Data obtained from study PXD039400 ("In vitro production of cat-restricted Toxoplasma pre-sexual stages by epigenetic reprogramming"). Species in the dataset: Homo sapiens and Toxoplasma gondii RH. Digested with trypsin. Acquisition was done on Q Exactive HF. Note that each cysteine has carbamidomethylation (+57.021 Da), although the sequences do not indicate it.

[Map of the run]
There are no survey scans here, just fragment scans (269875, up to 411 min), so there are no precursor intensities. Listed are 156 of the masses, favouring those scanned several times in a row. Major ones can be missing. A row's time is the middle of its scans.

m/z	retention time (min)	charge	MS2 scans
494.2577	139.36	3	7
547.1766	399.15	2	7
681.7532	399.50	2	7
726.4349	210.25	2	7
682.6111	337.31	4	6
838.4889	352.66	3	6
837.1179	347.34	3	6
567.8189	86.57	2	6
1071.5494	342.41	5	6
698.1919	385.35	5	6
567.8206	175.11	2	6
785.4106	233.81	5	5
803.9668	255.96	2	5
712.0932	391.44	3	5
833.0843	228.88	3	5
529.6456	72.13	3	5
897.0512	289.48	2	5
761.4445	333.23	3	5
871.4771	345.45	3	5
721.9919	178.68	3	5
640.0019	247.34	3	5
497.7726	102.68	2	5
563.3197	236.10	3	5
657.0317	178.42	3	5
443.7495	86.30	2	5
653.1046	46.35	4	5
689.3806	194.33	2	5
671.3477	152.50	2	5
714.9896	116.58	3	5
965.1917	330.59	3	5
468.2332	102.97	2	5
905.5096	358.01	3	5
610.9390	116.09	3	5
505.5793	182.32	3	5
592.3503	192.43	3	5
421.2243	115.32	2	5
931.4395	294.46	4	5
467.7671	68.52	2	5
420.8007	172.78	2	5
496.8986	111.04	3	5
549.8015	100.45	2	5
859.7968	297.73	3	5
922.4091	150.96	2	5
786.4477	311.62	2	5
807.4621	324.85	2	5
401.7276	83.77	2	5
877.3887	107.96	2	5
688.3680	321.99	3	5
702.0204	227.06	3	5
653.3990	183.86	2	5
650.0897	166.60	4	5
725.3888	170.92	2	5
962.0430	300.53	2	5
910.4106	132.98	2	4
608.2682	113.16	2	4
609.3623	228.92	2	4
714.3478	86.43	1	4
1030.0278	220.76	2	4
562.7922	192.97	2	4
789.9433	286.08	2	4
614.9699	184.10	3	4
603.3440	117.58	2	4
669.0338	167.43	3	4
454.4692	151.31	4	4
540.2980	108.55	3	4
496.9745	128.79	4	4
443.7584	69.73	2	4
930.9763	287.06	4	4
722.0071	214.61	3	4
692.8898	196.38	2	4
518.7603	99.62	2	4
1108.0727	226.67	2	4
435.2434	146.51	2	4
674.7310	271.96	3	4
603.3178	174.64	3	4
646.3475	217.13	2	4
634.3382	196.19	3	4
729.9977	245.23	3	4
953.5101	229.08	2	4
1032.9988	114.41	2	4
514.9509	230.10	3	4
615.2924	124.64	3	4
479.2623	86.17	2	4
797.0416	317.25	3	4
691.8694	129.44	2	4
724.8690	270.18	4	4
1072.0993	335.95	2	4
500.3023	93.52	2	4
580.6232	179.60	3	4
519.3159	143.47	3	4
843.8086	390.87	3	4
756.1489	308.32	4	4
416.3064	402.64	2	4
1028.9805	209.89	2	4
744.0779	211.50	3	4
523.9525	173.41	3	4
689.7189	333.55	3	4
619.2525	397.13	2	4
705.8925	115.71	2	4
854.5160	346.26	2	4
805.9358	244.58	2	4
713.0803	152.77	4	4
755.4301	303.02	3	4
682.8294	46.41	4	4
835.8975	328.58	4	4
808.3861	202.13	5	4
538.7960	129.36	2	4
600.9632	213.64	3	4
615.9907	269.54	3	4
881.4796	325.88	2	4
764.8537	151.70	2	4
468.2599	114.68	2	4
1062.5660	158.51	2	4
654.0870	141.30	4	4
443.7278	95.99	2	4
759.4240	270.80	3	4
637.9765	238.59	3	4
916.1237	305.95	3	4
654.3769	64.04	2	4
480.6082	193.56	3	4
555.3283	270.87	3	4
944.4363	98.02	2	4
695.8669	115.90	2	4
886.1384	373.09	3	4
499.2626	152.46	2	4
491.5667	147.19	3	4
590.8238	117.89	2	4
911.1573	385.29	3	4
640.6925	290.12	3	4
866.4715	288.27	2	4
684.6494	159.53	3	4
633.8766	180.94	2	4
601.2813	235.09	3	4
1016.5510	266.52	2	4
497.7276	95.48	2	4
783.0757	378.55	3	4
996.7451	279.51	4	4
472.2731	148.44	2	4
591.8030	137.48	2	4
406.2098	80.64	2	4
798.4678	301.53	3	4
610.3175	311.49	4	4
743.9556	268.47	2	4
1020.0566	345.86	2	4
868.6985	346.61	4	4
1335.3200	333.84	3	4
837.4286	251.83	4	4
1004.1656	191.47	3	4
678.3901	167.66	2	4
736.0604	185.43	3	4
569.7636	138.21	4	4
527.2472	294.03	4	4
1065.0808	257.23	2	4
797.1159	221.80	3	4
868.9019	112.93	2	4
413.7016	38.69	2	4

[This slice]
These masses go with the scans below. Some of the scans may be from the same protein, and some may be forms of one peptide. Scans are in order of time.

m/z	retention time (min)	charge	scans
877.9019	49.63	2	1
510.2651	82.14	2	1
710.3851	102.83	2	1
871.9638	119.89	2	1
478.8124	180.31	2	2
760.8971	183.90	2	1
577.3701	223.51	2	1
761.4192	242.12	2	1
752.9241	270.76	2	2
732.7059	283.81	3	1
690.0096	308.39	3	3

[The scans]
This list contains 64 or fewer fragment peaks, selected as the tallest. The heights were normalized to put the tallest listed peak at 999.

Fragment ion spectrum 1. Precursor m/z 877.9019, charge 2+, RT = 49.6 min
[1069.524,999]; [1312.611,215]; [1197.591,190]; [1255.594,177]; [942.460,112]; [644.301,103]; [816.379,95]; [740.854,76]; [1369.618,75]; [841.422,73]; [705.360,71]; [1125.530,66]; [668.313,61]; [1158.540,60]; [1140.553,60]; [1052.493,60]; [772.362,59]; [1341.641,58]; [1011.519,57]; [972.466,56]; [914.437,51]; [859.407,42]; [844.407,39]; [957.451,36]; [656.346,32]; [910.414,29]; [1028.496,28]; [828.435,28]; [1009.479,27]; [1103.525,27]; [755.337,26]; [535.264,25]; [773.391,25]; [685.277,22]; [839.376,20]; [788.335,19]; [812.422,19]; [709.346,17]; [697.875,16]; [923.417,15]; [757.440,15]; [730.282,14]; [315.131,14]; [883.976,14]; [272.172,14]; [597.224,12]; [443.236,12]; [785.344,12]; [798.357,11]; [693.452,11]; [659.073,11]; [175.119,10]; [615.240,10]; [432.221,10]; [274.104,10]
Ranking:
1) AAGDAGDGAPGVCGGGGVGPR (99%)
Source protein: WD domain, G-beta repeat-containing protein (TGRH88_024440, A0A7J6KAP0, Toxoplasma gondii)
Explained peaks:
- 175.119: y1
- 272.172: y2
- 315.131: b4
- 535.264: y12++
- 597.224: b8-H2O
- 615.240: b8
- 656.346: y8
- 798.357: y19-NH3++
- 816.379: y9
- 972.466: y11
- 1052.493: y12-NH3
- 1069.524: y12
- 1140.553: y13
- 1197.591: y14
- 1312.611: y15
- 1369.618: y16

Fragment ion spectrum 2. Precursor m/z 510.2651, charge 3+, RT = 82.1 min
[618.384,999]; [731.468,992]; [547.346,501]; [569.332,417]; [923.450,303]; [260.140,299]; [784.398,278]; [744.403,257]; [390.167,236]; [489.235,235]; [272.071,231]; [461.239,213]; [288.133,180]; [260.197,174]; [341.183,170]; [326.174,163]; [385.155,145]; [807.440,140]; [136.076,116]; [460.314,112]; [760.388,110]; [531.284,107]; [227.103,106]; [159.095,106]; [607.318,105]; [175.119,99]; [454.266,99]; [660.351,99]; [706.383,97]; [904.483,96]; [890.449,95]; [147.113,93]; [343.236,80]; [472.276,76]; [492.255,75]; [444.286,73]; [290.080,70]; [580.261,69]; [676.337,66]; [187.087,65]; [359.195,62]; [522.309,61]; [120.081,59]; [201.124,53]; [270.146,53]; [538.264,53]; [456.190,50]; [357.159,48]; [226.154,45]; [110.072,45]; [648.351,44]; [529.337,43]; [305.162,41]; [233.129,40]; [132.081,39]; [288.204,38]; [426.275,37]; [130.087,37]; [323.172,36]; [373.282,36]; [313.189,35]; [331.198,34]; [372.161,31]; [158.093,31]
Ranking: no reliable match
A peptide near this m/z would explain some peaks: ECLASSILK, charge 2, m/z 510.78; its peaks: y1 147.113, y2 260.197, b2 290.080, y3 373.282, y4 460.314, y5 547.346, y6 618.384, y7 731.468

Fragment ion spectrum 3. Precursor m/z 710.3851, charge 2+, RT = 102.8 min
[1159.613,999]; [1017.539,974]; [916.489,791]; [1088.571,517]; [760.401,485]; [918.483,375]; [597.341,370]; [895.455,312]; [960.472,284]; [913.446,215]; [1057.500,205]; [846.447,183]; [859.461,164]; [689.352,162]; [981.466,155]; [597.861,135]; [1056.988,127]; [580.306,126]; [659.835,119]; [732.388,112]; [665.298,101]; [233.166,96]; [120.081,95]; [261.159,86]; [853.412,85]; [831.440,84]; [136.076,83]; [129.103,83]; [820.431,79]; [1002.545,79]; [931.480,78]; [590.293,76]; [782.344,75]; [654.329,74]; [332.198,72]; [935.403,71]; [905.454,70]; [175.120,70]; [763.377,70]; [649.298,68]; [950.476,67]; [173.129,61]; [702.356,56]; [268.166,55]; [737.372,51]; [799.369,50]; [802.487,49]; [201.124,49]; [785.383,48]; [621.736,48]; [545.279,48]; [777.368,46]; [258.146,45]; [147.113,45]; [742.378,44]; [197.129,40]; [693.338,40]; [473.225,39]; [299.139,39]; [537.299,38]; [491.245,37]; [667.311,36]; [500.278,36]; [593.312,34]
Ranking:
1) FIAATGVYPPEVR (99%)
Source protein: Nucleolar protein 10 (BN1205_050560, A0A0F7URF4, Toxoplasma gondii)
Explained peaks:
- 120.081: immonium F
- 136.076: immonium Y
- 175.120: y1
- 233.166: a2
- 258.146: internal-TGV
- 261.159: b2
- 332.198: b3
- 500.278: y4
- 580.306: y11++
- 597.341: y5
- 742.378: y6-H2O
- 760.401: y6
- 859.461: y7
- 916.489: y8
- 1017.539: b10
- 1088.571: y10
- 1159.613: y11

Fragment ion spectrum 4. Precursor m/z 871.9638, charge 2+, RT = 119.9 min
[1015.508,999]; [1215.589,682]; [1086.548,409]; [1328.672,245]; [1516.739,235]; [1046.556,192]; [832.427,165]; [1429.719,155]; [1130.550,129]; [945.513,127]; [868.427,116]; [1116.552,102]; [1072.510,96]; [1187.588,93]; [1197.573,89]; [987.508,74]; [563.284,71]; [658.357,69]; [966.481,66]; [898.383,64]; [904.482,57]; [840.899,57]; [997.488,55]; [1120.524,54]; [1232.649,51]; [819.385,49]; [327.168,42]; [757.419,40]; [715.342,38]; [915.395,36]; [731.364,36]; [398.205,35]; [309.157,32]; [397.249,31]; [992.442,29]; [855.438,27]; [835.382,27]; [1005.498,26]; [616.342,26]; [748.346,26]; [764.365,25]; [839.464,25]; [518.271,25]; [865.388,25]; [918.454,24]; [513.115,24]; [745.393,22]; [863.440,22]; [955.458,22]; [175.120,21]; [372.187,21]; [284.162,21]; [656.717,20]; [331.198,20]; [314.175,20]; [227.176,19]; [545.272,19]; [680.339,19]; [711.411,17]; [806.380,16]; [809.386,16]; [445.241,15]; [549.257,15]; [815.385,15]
Ranking:
1) ILSTIEAPVASVEEER (99%)
Source protein: Nucleolar protein 10 (BN1205_050560, A0A0F7URF4, Toxoplasma gondii)
Explained peaks:
- 175.120: y1
- 227.176: b2
- 397.249: b4-H2O
- 748.346: y6
- 819.385: y7
- 918.454: y8
- 997.488: y9-H2O
- 1015.508: y9
- 1086.548: y10
- 1197.573: y11-H2O
- 1215.589: y11
- 1328.672: y12
- 1429.719: y13
- 1516.739: y14
Apparently also in the isolation window: QGSFHTEQCLAYGTQFVGGVNPSK, charge 3, m/z 871.42; its peaks: y3 331.198, y4 445.241, y7 658.357, y8 757.419, b8 915.395

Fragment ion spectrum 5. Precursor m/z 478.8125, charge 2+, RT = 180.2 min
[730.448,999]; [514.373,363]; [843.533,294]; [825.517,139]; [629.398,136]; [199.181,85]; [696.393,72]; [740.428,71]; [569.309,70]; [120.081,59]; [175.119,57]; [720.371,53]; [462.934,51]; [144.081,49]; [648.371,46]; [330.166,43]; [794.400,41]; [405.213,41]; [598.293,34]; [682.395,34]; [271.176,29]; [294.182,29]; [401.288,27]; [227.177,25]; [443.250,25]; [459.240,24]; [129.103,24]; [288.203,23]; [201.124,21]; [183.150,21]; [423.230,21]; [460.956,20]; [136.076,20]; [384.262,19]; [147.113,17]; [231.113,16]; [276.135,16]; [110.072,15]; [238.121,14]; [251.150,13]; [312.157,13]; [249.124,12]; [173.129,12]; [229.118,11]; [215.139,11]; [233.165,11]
Ranking:
1) LLTDLLIR (99%)
Source protein: WD domain, G-beta repeat-containing protein (TGRH88_024440, A0A7J6KAP0, Toxoplasma gondii)
Explained peaks:
- 175.119: y1
- 199.181: a2
- 201.124: internal-DL-CO
- 215.139: internal-LT
- 227.177: b2
- 229.118: internal-DL
- 271.176: y2-NH3
- 288.203: y2
- 312.157: internal-LTD-H2O
- 330.166: internal-LTD
- 384.262: y3-NH3
- 401.288: y3
- 443.250: b4
- 514.373: y4
- 629.398: y5
- 730.448: y6
- 825.517: y7-H2O
- 843.533: y7

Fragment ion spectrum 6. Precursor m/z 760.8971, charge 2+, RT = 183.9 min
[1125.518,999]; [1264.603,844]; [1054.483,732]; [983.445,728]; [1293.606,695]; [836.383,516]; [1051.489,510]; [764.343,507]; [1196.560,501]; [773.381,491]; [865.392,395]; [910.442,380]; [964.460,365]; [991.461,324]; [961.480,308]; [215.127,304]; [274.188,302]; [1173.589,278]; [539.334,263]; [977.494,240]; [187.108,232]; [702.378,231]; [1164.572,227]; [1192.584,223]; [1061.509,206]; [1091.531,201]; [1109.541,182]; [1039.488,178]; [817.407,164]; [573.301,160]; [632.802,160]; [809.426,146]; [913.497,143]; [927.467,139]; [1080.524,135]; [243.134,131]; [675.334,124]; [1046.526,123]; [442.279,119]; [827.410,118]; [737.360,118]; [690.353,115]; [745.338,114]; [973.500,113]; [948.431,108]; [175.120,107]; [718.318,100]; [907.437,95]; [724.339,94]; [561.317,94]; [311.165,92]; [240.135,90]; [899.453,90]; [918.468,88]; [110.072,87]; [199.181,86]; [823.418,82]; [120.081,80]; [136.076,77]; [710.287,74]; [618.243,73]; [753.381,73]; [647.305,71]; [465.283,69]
Ranking:
1) IIPAAAFCDICIR with an M+1 precursor (99%)
Source protein: WD domain, G-beta repeat-containing protein (TGRH88_024440, A0A7J6KAP0, Toxoplasma gondii)
Explained peaks:
- 120.081: immonium F
- 175.120: y1
- 199.181: a2
- 240.135: internal-PAA
- 561.317: y4
- 647.305: y11++
- 836.383: y6
- 983.445: y7
- 1054.483: y8
- 1125.518: y9
- 1196.560: y10
- 1293.606: y11

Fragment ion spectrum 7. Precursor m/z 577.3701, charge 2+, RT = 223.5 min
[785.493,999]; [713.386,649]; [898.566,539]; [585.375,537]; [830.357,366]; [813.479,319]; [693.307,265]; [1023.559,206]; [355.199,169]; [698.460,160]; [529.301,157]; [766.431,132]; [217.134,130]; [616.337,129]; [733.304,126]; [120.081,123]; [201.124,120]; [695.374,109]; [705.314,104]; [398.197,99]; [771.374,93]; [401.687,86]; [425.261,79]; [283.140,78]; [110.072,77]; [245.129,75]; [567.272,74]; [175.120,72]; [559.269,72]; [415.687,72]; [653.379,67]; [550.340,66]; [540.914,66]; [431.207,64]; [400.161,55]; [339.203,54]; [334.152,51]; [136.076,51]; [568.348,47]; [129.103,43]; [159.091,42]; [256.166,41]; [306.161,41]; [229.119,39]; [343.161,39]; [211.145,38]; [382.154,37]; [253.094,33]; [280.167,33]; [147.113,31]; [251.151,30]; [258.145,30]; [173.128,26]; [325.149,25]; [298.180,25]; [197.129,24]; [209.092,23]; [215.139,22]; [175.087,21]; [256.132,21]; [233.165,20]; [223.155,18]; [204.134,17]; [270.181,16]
Ranking:
1) VGVISIPSLLR (99%)
Source protein: WD domain, G-beta repeat-containing protein (TGRH88_024440, A0A7J6KAP0, Toxoplasma gondii)
Explained peaks:
- 129.103: a2
- 175.120: y1
- 256.166: b3
- 270.181: internal-GVI
- 280.167: internal-SIP-H2O
- 298.180: internal-SIP
- 568.348: y5-NH3
- 585.375: y5
- 698.460: y6
- 785.493: y7
- 898.566: y8

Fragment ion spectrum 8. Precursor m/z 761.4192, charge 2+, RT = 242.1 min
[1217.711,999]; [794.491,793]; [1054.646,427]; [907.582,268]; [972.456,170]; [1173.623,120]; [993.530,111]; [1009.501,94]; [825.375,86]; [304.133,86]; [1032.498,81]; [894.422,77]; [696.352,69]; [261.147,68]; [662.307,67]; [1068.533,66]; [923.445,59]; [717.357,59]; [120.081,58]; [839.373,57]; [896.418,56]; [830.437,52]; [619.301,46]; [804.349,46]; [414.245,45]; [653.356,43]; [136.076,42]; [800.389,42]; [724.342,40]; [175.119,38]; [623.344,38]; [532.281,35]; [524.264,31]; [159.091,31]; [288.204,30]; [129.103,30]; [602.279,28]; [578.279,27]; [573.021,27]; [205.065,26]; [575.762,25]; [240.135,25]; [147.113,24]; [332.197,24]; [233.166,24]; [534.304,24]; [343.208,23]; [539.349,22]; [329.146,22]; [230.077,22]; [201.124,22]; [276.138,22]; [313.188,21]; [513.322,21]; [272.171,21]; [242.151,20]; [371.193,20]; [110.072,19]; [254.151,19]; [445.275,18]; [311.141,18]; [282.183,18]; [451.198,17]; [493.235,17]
Ranking:
1) M(+15.99)GVYFLPALGIAPR with an M+1 precursor (99%)
Source protein: Nucleolar protein 10 (BN1205_050560, A0A0F7URF4, Toxoplasma gondii)
Explained peaks:
- 120.081: immonium F
- 136.076: immonium Y
- 175.119: y1
- 205.065: b2
- 240.135: b3-CH4SO
- 242.151: internal-ALG
- 272.171: y2
- 276.138: a3
- 282.183: internal-LPA
- 304.133: b3
- 311.141: internal-YF
- 343.208: y3
- 513.322: y5
- 794.491: y8
- 907.582: y9
- 1054.646: y10
- 1217.711: y11

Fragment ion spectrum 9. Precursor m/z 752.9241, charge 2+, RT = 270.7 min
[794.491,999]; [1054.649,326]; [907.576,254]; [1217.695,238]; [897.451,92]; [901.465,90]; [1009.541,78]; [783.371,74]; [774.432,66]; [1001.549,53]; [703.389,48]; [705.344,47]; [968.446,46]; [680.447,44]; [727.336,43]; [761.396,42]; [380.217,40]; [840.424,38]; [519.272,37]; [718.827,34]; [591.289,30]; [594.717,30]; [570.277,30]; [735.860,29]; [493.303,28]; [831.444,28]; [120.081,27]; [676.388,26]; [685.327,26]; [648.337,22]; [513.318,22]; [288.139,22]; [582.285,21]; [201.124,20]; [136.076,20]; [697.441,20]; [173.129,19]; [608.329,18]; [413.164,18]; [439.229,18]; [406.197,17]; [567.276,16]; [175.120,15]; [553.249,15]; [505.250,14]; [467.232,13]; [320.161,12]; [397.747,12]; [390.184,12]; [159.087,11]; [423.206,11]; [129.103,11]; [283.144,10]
Ranking:
1) MGVYFLPALGIAPR (99%)
Source protein: Nucleolar protein 10 (BN1205_050560, A0A0F7URF4, Toxoplasma gondii)
Explained peaks:
- 120.081: immonium F
- 136.076: immonium Y
- 175.120: y1
- 288.139: b3
- 320.161: internal-GVY
- 397.747: y8++
- 467.232: internal-GVYF
- 513.318: y5
- 697.441: y7
- 794.491: y8
- 907.576: y9
- 1054.649: y10
- 1217.695: y11

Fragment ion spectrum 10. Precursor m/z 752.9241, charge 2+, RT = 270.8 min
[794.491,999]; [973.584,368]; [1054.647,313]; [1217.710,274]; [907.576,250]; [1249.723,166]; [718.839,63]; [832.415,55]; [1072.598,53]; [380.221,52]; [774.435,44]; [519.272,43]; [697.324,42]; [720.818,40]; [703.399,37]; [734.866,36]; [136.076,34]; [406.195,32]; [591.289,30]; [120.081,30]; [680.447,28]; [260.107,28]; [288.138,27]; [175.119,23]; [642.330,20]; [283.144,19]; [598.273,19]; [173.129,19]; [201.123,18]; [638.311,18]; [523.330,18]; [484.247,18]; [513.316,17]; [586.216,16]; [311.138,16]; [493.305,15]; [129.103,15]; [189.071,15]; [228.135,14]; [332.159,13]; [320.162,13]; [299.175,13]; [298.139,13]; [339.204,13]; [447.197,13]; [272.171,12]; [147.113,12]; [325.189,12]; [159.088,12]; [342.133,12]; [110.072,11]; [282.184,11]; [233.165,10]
The same precursor as scan 9 and at about the same time. Shared peaks include scan 9's b3, y1, y5, y8, y9, y10 and y11.
Ranking:
1) MGVYFLPALGIAPR (99%)
Source protein: Nucleolar protein 10 (BN1205_050560, A0A0F7URF4, Toxoplasma gondii)
Explained peaks:
- 120.081: immonium F
- 136.076: immonium Y
- 175.119: y1
- 189.071: b2
- 272.171: y2
- 282.184: internal-LPA
- 283.144: internal-YF-CO
- 288.138: b3
- 311.138: internal-YF
- 320.162: internal-GVY
- 339.204: internal-PALG
- 513.316: y5
- 598.273: b5
- 794.491: y8
- 907.576: y9
- 1054.647: y10
- 1217.710: y11

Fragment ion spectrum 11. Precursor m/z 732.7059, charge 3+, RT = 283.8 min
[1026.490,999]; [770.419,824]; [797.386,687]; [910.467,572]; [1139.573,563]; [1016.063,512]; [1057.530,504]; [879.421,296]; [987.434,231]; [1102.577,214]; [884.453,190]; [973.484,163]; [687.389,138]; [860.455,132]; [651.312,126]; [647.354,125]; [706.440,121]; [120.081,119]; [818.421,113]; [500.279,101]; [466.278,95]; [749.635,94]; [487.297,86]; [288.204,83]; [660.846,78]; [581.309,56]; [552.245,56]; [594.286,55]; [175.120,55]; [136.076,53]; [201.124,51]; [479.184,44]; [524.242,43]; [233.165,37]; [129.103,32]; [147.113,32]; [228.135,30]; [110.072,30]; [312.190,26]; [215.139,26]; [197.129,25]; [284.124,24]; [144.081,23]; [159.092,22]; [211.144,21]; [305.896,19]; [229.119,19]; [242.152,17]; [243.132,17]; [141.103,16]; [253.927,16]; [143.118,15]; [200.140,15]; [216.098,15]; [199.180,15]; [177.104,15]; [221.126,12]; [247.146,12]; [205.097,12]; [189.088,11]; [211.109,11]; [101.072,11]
Ranking:
1) GLDHEVIDFLFLSEDYRK (99%)
Source protein: Nucleolar protein 10 (BN1205_050560, A0A0F7URF4, Toxoplasma gondii)
Explained peaks:
- 110.072: immonium H
- 120.081: immonium F
- 129.103: y1-H2O
- 136.076: immonium Y
- 143.118: a2
- 147.113: y1
- 201.124: internal-LS
- 229.119: internal-LD
- 466.278: y3
- 552.245: b5
- 581.309: y4
- 651.312: b6
- 797.386: y6
- 879.421: b8
- 910.467: y7
- 1026.490: b9
- 1057.530: y8
- 1139.573: b10

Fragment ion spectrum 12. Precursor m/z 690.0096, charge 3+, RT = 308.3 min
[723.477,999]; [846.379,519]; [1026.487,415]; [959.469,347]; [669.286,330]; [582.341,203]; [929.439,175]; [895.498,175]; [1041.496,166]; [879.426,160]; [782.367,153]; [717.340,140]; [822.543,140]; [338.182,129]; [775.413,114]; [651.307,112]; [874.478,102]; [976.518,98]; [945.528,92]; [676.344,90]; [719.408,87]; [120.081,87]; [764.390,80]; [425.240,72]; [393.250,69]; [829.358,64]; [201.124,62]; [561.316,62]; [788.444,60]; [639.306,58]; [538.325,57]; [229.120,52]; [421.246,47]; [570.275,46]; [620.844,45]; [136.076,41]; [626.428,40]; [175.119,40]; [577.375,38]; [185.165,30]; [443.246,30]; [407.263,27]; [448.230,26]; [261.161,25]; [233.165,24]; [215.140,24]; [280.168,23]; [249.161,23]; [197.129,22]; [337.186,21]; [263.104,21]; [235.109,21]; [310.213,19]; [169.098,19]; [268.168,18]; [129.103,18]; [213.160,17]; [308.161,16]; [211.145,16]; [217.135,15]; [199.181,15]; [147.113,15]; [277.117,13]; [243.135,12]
Compared with scan 11, the neutral mass is about 128.09 Da lighter. Recurring here: scan 11's b6, b8 and b9. Moved by the same mass: scan 11's y3 to 338.182 (y2 here), y6 to 669.286 (y5 here), y7 to 782.367 (y6 here), y8 to 929.439 (y7 here).
Ranking:
1) GLDHEVIDFLFLSEDYR (99%)
Source protein: Nucleolar protein 10 (BN1205_050560, A0A0F7URF4, Toxoplasma gondii)
Explained peaks:
- 120.081: immonium F
- 136.076: immonium Y
- 175.119: y1
- 338.182: y2
- 651.307: b6
- 669.286: y5
- 764.390: b7
- 782.367: y6
- 879.426: b8
- 929.439: y7
- 1026.487: b9

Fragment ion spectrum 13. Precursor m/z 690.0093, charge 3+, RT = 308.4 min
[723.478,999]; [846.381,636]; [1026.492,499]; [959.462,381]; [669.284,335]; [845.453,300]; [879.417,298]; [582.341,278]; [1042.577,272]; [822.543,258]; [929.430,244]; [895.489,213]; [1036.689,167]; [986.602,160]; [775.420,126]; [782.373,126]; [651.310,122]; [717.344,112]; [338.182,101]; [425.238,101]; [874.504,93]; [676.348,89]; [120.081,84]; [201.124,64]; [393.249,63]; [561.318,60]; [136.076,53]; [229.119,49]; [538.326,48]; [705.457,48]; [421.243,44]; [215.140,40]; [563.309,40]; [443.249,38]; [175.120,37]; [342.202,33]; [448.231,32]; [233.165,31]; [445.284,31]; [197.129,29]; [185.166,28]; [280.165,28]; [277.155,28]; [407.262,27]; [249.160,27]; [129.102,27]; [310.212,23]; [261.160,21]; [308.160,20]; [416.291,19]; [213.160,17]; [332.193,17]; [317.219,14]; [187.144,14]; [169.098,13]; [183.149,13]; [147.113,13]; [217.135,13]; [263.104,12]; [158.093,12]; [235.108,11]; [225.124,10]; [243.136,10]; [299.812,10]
Same precursor as scan 12 and at about the same time. Recurring here: scan 12's b6, b8, b9, y1, y2, y5, y6 and y7.
Ranking:
1) GLDHEVIDFLFLSEDYR (99%)
Source protein: Nucleolar protein 10 (BN1205_050560, A0A0F7URF4, Toxoplasma gondii)
Explained peaks:
- 120.081: immonium F
- 136.076: immonium Y
- 158.093: y1-NH3
- 175.120: y1
- 338.182: y2
- 342.202: internal-EVI
- 651.310: b6
- 669.284: y5
- 782.373: y6
- 879.417: b8
- 929.430: y7
- 1026.492: b9

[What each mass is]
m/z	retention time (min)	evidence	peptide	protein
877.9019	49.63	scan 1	AAGDAGDGAPGVCGGGGVGPR	WD domain, G-beta repeat-containing protein (A0A7J6KAP0)
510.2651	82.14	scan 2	unassigned	-
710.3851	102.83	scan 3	FIAATGVYPPEVR	Nucleolar protein 10 (A0A0F7URF4)
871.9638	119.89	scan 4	ILSTIEAPVASVEEER	Nucleolar protein 10 (A0A0F7URF4)
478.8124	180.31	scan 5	LLTDLLIR	WD domain, G-beta repeat-containing protein (A0A7J6KAP0)
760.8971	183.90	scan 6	IIPAAAFCDICIR with an M+1 precursor	WD domain, G-beta repeat-containing protein (A0A7J6KAP0)
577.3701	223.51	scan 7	VGVISIPSLLR	WD domain, G-beta repeat-containing protein (A0A7J6KAP0)
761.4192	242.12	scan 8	M(+15.99)GVYFLPALGIAPR with an M+1 precursor	Nucleolar protein 10 (A0A0F7URF4)
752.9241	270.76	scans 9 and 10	MGVYFLPALGIAPR	Nucleolar protein 10 (A0A0F7URF4)
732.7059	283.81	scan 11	GLDHEVIDFLFLSEDYRK	Nucleolar protein 10 (A0A0F7URF4)
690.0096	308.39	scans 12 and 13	GLDHEVIDFLFLSEDYR	Nucleolar protein 10 (A0A0F7URF4)

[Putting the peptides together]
- Scans 1, 5, 6 and 7: 4 peptides of WD domain, G-beta repeat-containing protein (TGRH88_024440, A0A7J6KAP0, Toxoplasma gondii). These scans cover residues 1324-1334, 2433-2453, 2866-2878 and 2962-2969 of its 3089 residues.
- Scans 3, 4, 8, 9, 10, 11, 12 and 13: 5 peptides of Nucleolar protein 10 (BN1205_050560, A0A0F7URF4, Toxoplasma gondii). These scans cover residues 74-86, 100-117, 382-397 and 441-454 of its 627 residues.